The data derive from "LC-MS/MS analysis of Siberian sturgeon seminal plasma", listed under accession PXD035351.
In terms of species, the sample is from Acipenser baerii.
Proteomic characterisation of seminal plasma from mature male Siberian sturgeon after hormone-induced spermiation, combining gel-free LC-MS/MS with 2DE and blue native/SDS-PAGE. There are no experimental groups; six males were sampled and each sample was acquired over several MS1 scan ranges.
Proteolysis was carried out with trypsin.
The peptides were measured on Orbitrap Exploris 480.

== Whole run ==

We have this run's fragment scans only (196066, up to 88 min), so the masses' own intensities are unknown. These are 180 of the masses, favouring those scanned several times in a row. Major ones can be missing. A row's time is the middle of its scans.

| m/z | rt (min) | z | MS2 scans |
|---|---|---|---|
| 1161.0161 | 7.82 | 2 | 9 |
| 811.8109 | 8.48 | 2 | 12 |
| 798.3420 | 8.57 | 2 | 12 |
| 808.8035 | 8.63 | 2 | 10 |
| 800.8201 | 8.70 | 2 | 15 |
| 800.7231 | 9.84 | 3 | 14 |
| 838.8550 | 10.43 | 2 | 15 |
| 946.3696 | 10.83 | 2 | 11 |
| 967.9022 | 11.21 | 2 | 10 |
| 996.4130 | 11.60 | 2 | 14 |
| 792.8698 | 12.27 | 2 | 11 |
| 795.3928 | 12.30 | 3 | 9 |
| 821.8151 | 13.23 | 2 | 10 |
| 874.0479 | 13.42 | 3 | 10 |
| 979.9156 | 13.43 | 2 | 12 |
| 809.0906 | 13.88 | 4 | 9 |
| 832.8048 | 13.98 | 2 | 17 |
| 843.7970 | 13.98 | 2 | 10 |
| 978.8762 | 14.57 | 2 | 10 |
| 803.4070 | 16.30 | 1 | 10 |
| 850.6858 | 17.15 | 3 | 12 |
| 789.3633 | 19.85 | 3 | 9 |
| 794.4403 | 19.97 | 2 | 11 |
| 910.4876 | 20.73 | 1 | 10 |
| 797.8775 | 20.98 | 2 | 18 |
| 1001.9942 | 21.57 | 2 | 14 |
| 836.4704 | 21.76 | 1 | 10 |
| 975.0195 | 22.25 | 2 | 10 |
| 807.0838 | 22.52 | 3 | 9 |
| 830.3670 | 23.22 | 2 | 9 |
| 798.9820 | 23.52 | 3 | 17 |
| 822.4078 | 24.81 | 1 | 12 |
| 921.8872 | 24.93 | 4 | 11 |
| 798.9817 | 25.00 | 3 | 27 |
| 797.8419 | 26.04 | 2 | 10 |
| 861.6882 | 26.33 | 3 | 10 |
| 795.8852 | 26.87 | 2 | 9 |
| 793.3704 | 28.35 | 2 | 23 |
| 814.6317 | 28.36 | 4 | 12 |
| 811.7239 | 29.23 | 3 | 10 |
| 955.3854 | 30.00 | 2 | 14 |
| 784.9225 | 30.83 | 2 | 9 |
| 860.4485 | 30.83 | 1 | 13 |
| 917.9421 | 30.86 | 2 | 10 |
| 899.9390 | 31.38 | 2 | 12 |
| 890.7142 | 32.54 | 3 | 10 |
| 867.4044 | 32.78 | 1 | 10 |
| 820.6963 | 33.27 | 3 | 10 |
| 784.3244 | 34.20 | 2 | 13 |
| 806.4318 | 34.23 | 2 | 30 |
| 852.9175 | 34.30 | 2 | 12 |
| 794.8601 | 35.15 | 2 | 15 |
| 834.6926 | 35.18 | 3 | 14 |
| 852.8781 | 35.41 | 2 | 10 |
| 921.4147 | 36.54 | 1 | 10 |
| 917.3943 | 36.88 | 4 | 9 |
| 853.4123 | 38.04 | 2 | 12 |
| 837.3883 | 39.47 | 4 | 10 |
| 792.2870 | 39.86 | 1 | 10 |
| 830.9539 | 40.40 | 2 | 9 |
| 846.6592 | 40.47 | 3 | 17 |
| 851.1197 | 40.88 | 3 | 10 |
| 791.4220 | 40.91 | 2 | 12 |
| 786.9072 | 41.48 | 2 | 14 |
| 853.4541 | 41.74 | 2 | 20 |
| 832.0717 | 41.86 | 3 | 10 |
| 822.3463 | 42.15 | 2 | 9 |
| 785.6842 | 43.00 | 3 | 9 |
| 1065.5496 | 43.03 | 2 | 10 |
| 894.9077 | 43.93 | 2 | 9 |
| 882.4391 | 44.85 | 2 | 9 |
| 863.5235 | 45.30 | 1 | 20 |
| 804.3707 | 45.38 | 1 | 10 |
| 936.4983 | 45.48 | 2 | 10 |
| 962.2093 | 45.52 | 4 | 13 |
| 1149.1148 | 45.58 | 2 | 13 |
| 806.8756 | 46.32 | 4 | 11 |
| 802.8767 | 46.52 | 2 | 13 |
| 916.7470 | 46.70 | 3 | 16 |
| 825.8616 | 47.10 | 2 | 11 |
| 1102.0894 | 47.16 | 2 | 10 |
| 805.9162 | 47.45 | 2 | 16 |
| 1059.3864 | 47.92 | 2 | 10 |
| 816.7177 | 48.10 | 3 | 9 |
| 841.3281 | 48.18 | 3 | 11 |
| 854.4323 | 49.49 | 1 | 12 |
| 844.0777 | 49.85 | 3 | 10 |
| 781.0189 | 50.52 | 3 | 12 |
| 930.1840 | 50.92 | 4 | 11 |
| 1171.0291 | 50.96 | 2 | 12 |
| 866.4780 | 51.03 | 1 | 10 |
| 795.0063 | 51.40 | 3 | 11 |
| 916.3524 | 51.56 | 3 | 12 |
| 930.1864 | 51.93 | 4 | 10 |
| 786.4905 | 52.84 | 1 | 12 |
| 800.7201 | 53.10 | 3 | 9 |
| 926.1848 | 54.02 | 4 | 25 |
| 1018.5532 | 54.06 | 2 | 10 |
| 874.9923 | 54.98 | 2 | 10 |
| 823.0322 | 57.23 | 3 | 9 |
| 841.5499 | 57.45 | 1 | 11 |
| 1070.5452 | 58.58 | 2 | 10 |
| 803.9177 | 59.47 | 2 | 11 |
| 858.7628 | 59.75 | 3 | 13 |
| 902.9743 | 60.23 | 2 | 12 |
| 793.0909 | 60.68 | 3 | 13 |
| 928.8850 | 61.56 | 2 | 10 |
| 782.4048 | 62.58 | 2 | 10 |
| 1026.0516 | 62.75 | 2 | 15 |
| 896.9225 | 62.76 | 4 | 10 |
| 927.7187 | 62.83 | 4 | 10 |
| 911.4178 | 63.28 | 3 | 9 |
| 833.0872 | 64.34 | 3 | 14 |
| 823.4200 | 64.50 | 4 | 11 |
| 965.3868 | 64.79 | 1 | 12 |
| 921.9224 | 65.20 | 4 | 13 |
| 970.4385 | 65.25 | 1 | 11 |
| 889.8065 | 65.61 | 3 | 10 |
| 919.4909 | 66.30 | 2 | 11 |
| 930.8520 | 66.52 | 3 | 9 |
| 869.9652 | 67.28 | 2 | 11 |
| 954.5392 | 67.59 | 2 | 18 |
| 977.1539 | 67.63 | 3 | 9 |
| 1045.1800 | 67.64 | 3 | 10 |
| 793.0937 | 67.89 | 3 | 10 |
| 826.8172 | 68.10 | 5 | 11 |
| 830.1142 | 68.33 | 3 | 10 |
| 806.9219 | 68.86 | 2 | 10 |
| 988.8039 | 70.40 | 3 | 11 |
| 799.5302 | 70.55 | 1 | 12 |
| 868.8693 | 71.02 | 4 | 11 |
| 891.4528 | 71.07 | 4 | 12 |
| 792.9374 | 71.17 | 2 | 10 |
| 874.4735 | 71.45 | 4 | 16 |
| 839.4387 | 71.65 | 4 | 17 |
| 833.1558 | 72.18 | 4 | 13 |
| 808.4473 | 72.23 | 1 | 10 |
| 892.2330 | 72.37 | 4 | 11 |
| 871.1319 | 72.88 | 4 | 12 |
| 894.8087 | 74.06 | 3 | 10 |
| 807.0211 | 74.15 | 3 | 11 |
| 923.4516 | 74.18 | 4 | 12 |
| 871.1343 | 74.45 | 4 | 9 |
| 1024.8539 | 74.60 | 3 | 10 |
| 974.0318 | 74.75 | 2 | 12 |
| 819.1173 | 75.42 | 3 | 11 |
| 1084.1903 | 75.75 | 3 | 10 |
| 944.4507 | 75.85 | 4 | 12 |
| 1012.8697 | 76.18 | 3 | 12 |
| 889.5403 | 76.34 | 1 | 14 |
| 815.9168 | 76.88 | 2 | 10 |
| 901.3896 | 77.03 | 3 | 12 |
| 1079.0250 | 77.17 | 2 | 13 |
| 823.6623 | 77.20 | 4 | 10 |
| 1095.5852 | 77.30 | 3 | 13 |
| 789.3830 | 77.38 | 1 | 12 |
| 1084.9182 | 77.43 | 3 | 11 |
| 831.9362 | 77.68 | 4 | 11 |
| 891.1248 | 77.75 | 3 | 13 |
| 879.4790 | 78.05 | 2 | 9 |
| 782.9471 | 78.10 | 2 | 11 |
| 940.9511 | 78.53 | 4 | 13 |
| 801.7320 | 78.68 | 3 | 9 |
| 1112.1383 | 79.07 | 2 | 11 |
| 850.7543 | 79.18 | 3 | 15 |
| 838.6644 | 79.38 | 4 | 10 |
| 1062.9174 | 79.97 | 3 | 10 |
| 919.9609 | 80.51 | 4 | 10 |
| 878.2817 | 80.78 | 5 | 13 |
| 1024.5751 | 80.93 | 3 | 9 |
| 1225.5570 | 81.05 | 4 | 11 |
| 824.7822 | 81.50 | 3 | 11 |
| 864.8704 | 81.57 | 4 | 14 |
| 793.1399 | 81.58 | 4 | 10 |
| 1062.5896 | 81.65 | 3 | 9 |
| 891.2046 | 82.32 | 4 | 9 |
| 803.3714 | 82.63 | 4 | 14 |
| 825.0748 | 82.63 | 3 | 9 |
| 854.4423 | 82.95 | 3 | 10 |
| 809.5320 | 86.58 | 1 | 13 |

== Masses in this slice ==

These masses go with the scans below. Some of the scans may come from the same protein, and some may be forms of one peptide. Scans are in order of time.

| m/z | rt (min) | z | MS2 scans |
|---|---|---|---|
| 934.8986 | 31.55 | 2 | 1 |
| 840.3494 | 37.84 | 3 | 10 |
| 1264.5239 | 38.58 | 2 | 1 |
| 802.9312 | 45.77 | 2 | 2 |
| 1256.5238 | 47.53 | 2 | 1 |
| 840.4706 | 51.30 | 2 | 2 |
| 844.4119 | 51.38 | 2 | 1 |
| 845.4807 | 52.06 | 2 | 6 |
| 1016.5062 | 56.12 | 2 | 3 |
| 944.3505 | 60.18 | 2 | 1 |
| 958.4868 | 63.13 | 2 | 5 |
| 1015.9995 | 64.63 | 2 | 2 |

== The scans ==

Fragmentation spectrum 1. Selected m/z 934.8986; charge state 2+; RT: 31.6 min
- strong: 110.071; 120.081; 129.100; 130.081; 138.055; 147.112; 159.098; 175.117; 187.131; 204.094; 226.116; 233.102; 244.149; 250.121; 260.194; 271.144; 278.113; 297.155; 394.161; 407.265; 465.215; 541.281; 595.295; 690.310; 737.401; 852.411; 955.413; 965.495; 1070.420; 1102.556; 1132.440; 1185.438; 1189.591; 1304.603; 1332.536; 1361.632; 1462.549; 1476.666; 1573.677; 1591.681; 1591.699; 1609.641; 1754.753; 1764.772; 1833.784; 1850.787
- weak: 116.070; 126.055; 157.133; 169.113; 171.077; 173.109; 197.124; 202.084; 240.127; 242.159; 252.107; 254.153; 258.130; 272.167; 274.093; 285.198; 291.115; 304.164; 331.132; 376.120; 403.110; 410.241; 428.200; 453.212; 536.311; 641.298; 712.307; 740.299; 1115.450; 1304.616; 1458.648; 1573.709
Fragment assignments:
y1 +K	147.112
y2 +L	260.194
y3 +F	407.265
y4 +E	536.311
y7 +DSN	852.411
y8 +L	965.495
y9 +H	1102.556
y10 +S	1189.591
y10++	595.295
y11 +D	1304.616
y12 +G	1361.632
y13 +N[Deamidated]	1476.666
y14 +D	1591.681
y15 +Y	1754.753
b2 +NY	278.113
b13	1462.549
y13-H2O	1458.648
y14-H2O	1573.677
b3-NH3	376.120
a2	250.121
int SN	202.084
int DN[Deamidated]GD	403.110
int DSHL	453.212
H immonium	110.071
F immonium	120.081
Suggested sequence: NYDN[Deamidated]GDSHLDSNEFLK, probability 0.99
From: Leucine-rich repeat-containing protein 58 (EOD39_5100, A0A444UFG2, Acipenser ruthenus)

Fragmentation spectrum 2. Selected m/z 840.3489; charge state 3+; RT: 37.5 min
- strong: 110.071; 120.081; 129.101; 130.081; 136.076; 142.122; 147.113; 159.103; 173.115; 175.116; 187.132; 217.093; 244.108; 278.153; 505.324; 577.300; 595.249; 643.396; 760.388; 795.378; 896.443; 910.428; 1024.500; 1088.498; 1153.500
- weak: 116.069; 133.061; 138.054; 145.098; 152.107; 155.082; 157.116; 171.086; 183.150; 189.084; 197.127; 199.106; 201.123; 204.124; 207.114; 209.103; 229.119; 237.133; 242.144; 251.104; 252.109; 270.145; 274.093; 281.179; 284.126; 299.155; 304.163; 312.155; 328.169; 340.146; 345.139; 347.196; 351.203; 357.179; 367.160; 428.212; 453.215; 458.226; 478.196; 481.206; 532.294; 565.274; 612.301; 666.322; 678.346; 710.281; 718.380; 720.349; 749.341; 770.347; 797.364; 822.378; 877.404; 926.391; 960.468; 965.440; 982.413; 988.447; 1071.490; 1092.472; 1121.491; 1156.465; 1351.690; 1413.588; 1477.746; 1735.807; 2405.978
Fragment assignments: none made
Suggested sequence: not identified

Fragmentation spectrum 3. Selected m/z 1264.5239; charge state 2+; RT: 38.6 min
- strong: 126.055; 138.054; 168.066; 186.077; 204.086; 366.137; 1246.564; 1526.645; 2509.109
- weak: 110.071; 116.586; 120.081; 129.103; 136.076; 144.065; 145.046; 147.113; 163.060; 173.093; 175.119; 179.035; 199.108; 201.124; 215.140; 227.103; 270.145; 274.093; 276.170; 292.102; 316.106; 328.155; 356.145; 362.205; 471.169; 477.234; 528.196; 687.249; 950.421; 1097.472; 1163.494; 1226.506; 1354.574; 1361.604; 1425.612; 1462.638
Fragment assignments:
y1 +R	175.119
y2 +T	276.170
y7	950.421
y8 +M[Oxidation]	1097.472
y9 +E	1226.506
y10 +Q	1354.574
y11 +A	1425.612
y12 +T	1526.645
y19++	1163.494
y11-CH4SO	1361.604
a2	173.093
a3	270.145
Suggested sequence: EAPEEDTDLTAQEM[Oxidation]TEEEWTR as its M+2 isotope, probability 0.90
From: Leucine-rich repeat-containing protein 58 (EOD39_5100, A0A444UFG2, Acipenser ruthenus)

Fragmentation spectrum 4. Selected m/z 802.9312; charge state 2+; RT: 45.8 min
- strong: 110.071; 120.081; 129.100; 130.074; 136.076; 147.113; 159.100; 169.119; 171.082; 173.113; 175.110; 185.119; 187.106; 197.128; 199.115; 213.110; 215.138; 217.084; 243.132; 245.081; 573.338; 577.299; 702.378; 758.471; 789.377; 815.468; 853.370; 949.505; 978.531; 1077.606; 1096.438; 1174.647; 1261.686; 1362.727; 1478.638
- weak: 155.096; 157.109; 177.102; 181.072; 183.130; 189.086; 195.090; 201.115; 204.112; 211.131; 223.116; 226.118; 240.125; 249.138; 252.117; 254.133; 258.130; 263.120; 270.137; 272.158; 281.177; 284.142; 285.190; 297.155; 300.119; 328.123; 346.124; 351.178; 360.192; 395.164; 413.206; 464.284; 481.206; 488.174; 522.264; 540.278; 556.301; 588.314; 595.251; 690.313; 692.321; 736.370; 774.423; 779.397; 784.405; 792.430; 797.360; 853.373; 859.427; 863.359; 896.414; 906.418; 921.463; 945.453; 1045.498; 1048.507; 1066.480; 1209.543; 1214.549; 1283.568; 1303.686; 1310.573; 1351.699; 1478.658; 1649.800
Fragment assignments:
y5	573.338
y6 +E	702.378
y7 +L	815.468
y8 +Y	978.531
y9 +V	1077.606
y10 +P	1174.647
y11 +S	1261.686
y12 +T	1362.727
b2 +LE	243.132
y1-H2O	157.109
y5-NH3	556.301
b4-H2O	413.206
a2	215.138
int PVY	360.192
Y immonium	136.076
Suggested sequence: LETSPVYLEPSTLR, probability 0.99
From: V-type proton ATPase subunit S1 (EOD39_18974, A0A444UZD0, Acipenser ruthenus)

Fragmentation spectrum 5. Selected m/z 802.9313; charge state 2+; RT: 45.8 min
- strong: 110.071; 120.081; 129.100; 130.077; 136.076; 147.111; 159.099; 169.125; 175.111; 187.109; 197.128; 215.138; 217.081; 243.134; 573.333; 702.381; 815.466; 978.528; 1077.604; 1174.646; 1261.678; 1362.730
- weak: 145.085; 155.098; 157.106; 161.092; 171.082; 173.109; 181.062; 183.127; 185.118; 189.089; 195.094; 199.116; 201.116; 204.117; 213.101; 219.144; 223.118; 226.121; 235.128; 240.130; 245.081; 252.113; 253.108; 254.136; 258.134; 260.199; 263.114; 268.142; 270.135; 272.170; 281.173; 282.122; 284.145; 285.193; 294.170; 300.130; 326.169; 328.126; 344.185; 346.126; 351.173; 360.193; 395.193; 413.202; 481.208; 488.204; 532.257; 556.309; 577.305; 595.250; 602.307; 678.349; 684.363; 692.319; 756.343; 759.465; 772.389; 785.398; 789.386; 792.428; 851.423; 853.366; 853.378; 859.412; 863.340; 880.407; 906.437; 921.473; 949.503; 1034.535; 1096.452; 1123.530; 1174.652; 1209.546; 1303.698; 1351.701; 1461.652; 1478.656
The same precursor as scan 4 and at about the same time. Recurring here: that scan's y5, y6, y7, y8, y9, y10, y11 and y12.
Fragment assignments:
y5	573.333
y6 +E	702.381
y7 +L	815.466
y8 +Y	978.528
y9 +V	1077.604
y10 +P	1174.646
y11 +S	1261.678
y12 +T	1362.730
b2 +LE	243.134
b3 +T	344.185
y5-NH3	556.309
y6-H2O	684.363
b3-H2O	326.169
b4-H2O	413.202
b7-H2O	772.389
a2	215.138
int PVY	360.193
Y immonium	136.076
Suggested sequence: LETSPVYLEPSTLR, probability 0.99
From: V-type proton ATPase subunit S1 (EOD39_18974, A0A444UZD0, Acipenser ruthenus)

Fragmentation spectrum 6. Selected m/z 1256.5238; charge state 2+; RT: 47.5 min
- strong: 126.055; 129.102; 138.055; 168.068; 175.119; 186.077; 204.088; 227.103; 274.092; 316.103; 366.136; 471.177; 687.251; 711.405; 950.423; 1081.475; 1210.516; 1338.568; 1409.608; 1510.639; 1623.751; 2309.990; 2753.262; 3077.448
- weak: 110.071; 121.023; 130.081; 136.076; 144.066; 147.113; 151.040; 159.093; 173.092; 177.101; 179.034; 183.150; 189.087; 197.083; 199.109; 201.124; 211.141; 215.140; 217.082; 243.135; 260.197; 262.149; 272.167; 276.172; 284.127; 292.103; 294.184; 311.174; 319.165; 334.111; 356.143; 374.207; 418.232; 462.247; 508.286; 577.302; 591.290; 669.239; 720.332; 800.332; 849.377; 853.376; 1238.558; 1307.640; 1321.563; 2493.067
Fragment assignments:
y1 +R	175.119
y3 +WT	462.247
y4 +E	591.290
y5 +E	720.332
y6 +E	849.377
y7 +T	950.423
y8 +M	1081.475
y9 +E	1210.516
y10 +Q	1338.568
y11 +A	1409.608
y12 +T	1510.639
y13 +L	1623.751
y19	2309.990
a2	173.092
int PEED	471.177
int PEEDTD	687.251
W immonium	159.093
Suggested sequence: EAPEEDTDLTAQEMTEEEWTR as its M+2 isotope, probability 0.99
From: Leucine-rich repeat-containing protein 58 (EOD39_5100, A0A444UFG2, Acipenser ruthenus)

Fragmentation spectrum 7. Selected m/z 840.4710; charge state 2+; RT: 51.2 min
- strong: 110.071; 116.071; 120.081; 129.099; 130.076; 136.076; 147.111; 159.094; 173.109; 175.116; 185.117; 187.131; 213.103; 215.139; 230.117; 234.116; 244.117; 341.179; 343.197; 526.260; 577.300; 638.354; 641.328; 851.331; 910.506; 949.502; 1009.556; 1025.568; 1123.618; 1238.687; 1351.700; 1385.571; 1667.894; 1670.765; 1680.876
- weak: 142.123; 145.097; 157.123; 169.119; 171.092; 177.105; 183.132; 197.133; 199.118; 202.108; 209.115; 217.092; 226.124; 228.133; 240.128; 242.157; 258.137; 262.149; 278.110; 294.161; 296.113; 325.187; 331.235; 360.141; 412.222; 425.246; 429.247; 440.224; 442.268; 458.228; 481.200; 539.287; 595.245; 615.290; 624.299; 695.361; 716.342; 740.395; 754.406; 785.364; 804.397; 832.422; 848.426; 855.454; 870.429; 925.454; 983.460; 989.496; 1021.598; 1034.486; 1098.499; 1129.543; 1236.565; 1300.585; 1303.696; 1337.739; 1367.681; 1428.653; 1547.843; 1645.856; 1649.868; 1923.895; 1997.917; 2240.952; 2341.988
Fragment assignments:
y1 +P	116.071
y4 +KAN	429.247
y6 +PD	641.328
y7 +L	754.406
y8 +T	855.454
y10 +GL	1025.568
y12 +NV	1238.687
y13 +V	1337.739
b2 +QT	230.117
b3 +L	343.197
b4 +V	442.268
y4-NH3	412.222
y5-H2O	526.260
y6-NH3	624.299
b3-H2O	325.187
b4-NH3	425.246
b5-NH3	539.287
b6-NH3	638.354
b7-NH3	695.361
b10-H2O	1021.598
b15-NH3	1547.843
Suggested sequence: QTLVNVGLTLPDKANP, probability 0.99
From: Ig mu chain C region (EOD39_18403, A0A444V141, Acipenser ruthenus)

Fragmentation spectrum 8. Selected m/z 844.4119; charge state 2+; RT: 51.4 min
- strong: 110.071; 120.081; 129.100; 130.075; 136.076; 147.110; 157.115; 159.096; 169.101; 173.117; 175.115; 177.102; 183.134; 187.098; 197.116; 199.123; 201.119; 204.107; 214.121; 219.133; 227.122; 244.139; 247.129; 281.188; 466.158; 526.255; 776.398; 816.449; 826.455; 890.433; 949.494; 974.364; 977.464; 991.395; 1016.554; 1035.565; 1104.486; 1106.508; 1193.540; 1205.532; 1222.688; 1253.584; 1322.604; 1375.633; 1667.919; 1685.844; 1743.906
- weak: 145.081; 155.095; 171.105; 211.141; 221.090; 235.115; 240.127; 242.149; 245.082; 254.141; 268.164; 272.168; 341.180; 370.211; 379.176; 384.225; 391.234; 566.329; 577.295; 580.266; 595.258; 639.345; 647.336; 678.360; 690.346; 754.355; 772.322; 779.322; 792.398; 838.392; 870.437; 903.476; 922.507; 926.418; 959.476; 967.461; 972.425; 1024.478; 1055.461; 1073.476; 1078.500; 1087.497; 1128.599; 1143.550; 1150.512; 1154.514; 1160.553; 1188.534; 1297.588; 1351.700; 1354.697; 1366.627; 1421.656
Fragment assignments:
y7	779.322
y9 +PD	991.395
y10 +L	1104.486
y11 +T	1205.532
y13 +GL	1375.633
b2 +VN	214.121
b4 +VG	370.211
b12	1222.688
y9-NH3	974.364
b6-H2O	566.329
Suggested sequence: VNVGLTLPDKANPC[Methylthio]SN, probability 0.90
From: Ig mu chain C region (EOD39_18403, A0A444V141, Acipenser ruthenus)

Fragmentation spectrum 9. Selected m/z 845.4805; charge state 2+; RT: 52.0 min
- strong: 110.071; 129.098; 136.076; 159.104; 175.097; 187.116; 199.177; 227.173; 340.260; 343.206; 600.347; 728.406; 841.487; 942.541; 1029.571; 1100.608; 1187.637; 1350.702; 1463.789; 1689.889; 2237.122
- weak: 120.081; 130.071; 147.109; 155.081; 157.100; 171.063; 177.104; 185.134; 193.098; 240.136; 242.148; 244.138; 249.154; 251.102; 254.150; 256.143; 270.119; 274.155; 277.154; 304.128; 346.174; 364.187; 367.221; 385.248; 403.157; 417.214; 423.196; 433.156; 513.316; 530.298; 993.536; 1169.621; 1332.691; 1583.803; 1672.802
Fragment assignments: none made
Suggested sequence: no confident match

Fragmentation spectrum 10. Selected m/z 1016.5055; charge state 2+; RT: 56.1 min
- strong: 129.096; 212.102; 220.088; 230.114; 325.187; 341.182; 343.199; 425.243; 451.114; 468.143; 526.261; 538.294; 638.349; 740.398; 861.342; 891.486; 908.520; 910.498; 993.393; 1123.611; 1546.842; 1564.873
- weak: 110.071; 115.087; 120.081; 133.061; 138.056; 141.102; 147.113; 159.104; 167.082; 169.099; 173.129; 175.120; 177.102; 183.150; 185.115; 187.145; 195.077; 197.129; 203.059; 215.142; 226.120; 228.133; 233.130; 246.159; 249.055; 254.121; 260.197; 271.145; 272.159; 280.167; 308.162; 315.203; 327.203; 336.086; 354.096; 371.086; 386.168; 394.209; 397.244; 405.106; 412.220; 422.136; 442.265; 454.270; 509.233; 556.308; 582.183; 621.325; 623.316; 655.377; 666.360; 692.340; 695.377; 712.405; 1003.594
Against scan 7, this peptide measures about 352.07 Da heavier. Recurring here: scan 7's b2, b3 and b4. Shifted by that mass: scan 7's y1 to 468.143 (y4 here), y6 to 993.393 (y9 here).
Fragment assignments:
y1 +N	133.061
y3 +C[Trioxidation]S	371.086
y4 +P	468.143
y5 +N	582.183
y9	993.393
b2 +QT	230.114
b3 +L	343.199
b4 +V	442.265
b5 +N	556.308
b6 +V	655.377
b7 +G	712.405
b15	1564.873
y4-NH3	451.114
b2-H2O	212.102
b3-H2O	325.187
b4-NH3	425.243
b5-H2O	538.294
b6-NH3	638.349
b7-NH3	695.377
b9-H2O	908.520
b15-H2O	1546.842
a3	315.203
int PC[Trioxidation]	249.055
int GLT	272.159
int LVN	327.203
int PC[Trioxidation]S	336.086
int PDK	341.182
int PDKA	412.220
int LPDK	454.270
int PDKAN	526.261
int PDKANP	623.316
Suggested sequence: QTLVNVGLTLPDKANPC[Trioxidation]SN, probability 0.90
From: Ig mu chain C region (EOD39_18403, A0A444V141, Acipenser ruthenus)

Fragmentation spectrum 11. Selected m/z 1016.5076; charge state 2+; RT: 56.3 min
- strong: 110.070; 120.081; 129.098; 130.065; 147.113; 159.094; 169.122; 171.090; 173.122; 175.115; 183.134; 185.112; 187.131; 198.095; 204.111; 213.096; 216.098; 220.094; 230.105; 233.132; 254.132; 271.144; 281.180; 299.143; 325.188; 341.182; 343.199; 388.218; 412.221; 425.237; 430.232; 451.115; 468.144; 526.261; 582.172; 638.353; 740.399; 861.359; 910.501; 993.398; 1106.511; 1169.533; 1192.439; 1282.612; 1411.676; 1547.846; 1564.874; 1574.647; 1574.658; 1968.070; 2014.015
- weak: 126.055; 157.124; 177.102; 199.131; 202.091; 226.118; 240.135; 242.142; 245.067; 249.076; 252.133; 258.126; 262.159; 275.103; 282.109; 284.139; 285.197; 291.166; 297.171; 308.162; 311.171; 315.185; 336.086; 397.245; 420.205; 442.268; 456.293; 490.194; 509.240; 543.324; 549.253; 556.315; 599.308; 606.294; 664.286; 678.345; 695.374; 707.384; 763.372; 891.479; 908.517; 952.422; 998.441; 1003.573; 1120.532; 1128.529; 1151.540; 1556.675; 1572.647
Fragment assignments:
y2 +SN	220.094
y4 +PC[Trioxidation]	468.144
y9	993.398
b3 +QTL	343.199
b4 +V	442.268
b5 +N	556.315
b15	1564.874
y4-NH3	451.115
b3-H2O	325.188
b4-NH3	425.237
b6-NH3	638.353
b7-NH3	695.374
b9-H2O	908.517
b15-NH3	1547.846
int PC[Trioxidation]S	336.086
int PDK	341.182
int PDKA	412.221
int PDKAN	526.261
Suggested sequence: QTLVNVGLTLPDKANPC[Trioxidation]SN, probability 0.40; alternatively another sequence or form, probability 0.60
From: Ig mu chain C region (EOD39_18403, A0A444V141, Acipenser ruthenus), if the peptide is right

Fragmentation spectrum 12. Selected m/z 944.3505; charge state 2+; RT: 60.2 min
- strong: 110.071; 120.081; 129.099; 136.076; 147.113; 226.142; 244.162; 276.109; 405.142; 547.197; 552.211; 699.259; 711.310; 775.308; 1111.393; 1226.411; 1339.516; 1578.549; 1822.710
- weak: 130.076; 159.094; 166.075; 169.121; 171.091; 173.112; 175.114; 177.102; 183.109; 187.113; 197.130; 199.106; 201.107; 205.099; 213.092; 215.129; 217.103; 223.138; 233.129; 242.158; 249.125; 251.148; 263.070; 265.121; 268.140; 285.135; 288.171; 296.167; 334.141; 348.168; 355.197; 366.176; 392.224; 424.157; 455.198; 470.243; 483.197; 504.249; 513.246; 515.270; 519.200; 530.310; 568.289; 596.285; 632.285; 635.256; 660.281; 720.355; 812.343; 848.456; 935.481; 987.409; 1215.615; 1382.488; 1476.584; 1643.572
Fragment assignments:
y1 +K	147.113
y10	1111.393
y11 +D	1226.411
b14	1382.488
y10-H2O++	547.197
Suggested sequence: MAGLDSSDNSDSDSDEDK, probability 0.60; alternatively another sequence or form, probability 0.40
From: Phosphorylated adapter RNA export protein (EOD39_20440, A0A444UVF8, Acipenser ruthenus), if the peptide is right

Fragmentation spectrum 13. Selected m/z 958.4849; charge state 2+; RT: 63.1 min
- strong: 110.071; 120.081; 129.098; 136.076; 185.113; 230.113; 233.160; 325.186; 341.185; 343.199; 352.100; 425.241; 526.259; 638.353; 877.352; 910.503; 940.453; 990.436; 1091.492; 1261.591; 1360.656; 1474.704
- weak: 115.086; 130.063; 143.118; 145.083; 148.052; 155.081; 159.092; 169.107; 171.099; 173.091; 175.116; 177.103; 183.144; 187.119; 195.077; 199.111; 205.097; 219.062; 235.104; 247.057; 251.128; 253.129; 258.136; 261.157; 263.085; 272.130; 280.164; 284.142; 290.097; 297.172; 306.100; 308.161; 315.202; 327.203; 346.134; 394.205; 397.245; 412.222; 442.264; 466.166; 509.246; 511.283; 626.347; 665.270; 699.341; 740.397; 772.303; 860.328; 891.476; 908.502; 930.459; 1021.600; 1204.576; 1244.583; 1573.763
Against scan 7, this peptide measures about 236.03 Da heavier. The peaks in common include scan 7's b2, b3 and b4. Moved by the same mass: scan 7's y1 to 352.100 (y3 here), y4 to 665.270 (y6 here), y6 to 877.352 (y8 here), y7 to 990.436 (y9 here), y8 to 1091.492 (y10 here).
Fragment assignments:
y3 +PC[Methylthio]S	352.100
y6 +KAN	665.270
y8 +PD	877.352
y9 +L	990.436
y10 +T	1091.492
y11 +L	1204.576
y12 +G	1261.591
y13 +V	1360.656
y14 +N	1474.704
y15 +V	1573.763
b2 +QT	230.113
b3 +L	343.199
b4 +V	442.264
y8-NH3	860.328
b3-H2O	325.186
b4-NH3	425.241
b6-NH3	638.353
b10-H2O	1021.600
a3	315.202
int PC[Methylthio]-CO	219.062
int PC[Methylthio]	247.057
int LVN	327.203
int PDKAN	526.259
Suggested sequence: QTLVNVGLTLPDKANPC[Methylthio]S, probability 0.98
From: Ig mu chain C region (EOD39_18403, A0A444V141, Acipenser ruthenus)

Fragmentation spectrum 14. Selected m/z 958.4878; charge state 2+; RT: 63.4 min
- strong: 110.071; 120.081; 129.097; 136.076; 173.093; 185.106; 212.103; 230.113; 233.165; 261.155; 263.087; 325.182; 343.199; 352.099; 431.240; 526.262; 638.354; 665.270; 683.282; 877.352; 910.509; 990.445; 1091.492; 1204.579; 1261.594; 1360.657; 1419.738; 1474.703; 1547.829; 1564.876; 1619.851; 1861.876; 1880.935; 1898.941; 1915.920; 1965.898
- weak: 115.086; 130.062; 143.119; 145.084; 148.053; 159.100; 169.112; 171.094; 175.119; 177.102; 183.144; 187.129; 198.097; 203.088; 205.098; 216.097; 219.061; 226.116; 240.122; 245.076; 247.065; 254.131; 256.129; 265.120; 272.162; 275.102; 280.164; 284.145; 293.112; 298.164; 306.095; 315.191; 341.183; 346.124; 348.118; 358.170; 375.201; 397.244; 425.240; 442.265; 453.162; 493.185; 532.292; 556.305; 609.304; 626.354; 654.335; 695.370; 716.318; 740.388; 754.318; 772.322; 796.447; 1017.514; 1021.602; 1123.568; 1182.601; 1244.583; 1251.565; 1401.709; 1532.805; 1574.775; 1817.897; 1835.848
The same precursor as scan 13 and at about the same time. Shared peaks include scan 13's y6, y8, y9, y10, y11, y12, y13 and y14.
Fragment assignments:
y3 +PC[Methylthio]S	352.099
y6 +KAN	665.270
y8 +PD	877.352
y9 +L	990.445
y10 +T	1091.492
y11 +L	1204.579
y12 +G	1261.594
y13 +V	1360.657
y14 +N	1474.703
b2 +QT	230.113
b3 +L	343.199
b4 +V	442.265
b5 +N	556.305
b15	1564.876
y12-NH3	1244.583
b2-H2O	212.103
b3-H2O	325.182
b4-NH3	425.240
b6-NH3	638.354
b7-NH3	695.370
b10-H2O	1021.602
b15-NH3	1547.829
int GLT	272.162
int PDK	341.183
int PDKAN	526.262
Suggested sequence: QTLVNVGLTLPDKANPC[Methylthio]S, probability 0.99
From: Ig mu chain C region (EOD39_18403, A0A444V141, Acipenser ruthenus)

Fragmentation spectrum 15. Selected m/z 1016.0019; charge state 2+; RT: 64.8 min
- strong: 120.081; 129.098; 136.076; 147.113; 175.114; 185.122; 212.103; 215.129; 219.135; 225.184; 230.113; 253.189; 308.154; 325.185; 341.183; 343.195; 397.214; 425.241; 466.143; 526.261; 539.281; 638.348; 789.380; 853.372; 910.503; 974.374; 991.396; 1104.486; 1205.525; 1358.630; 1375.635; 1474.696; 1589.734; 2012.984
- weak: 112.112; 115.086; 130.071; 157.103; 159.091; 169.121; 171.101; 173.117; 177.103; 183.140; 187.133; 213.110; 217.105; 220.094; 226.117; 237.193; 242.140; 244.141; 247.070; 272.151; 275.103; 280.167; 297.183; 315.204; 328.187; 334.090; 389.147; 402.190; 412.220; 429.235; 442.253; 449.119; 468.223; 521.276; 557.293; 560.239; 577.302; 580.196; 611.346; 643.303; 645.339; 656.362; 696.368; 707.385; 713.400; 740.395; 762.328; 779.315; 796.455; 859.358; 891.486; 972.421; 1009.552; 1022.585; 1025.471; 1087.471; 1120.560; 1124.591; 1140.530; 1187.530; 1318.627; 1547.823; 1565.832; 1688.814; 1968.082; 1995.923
Relative to scan 14, the neutral mass is about 115.03 Da heavier. The peaks in common include that scan's b2 and b3. Shifted by that mass: scan 14's b4 to 557.293 (b5 here), y14 to 1589.734 (y15 here).
Fragment assignments:
y2 +SN	220.094
y4 +PC[Methylthio]	466.143
y5 +N	580.196
y7 +KA	779.315
y9 +PD	991.396
y10 +L	1104.486
y11 +T	1205.525
y12 +L	1318.627
y13 +G	1375.635
y14 +V	1474.696
y15 +N[Deamidated]	1589.734
y16 +V	1688.814
b2 +QT	230.113
b3 +L	343.195
b5 +VN[Deamidated]	557.293
b6 +V	656.362
b15	1565.832
y4-NH3	449.119
y9-NH3	974.374
y10-NH3	1087.471
y11-H2O	1187.530
y13-NH3	1358.630
b2-H2O	212.103
b3-H2O	325.185
b4-NH3	425.241
b5-H2O	539.281
b6-H2O	638.348
b7-NH3	696.368
b9-NH3	910.503
b10-H2O	1022.585
b15-H2O	1547.823
a3	315.204
int LVN[Deamidated]	328.187
int PC[Methylthio]S	334.090
int PDK	341.183
int PDKA	412.220
int TLVN[Deamidated]	429.235
int PDKAN	526.261
Suggested sequence: QTLVN[Deamidated]VGLTLPDKANPC[Methylthio]SN, probability 0.99
From: Ig mu chain C region (EOD39_18403, A0A444V141, Acipenser ruthenus)

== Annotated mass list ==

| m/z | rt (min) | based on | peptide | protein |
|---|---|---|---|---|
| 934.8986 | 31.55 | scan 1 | NYDN[Deamidated]GDSHLDSNEFLK | Leucine-rich repeat-containing protein 58 (A0A444UFG2) |
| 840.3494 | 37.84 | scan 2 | unlabelled | - |
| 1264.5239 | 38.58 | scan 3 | EAPEEDTDLTAQEM[Oxidation]TEEEWTR as its M+2 isotope | Leucine-rich repeat-containing protein 58 (A0A444UFG2) |
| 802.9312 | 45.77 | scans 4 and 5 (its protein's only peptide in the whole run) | LETSPVYLEPSTLR | V-type proton ATPase subunit S1 (A0A444UZD0) (rests on one peptide) |
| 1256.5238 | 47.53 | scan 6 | EAPEEDTDLTAQEMTEEEWTR as its M+2 isotope | Leucine-rich repeat-containing protein 58 (A0A444UFG2) |
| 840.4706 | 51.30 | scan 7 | QTLVNVGLTLPDKANP | Ig mu chain C region (A0A444V141) |
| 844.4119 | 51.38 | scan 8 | VNVGLTLPDKANPC[Methylthio]SN | Ig mu chain C region (A0A444V141) |
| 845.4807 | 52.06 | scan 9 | unlabelled | - |
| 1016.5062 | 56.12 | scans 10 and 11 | QTLVNVGLTLPDKANPC[Trioxidation]SN | Ig mu chain C region (A0A444V141) |
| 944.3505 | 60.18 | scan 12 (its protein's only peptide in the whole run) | MAGLDSSDNSDSDSDEDK (uncertain) | Phosphorylated adapter RNA export protein (A0A444UVF8), if the peptide is right (rests on one peptide) |
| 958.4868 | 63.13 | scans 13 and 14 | QTLVNVGLTLPDKANPC[Methylthio]S | Ig mu chain C region (A0A444V141) |
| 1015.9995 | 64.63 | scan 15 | QTLVN[Deamidated]VGLTLPDKANPC[Methylthio]SN | Ig mu chain C region (A0A444V141) |

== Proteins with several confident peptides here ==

- Scans 1, 3 and 6: 2 peptides of Leucine-rich repeat-containing protein 58 (EOD39_5100, A0A444UFG2, Acipenser ruthenus). These scans cover residues 54-69 and 173-193 of its 471 residues.
- Scans 7, 8, 10, 13, 14 and 15: 4 peptides of Ig mu chain C region (EOD39_18403, A0A444V141, Acipenser ruthenus). These scans cover residues 227-245 of its 245 residues. Scan 11 may belong here too.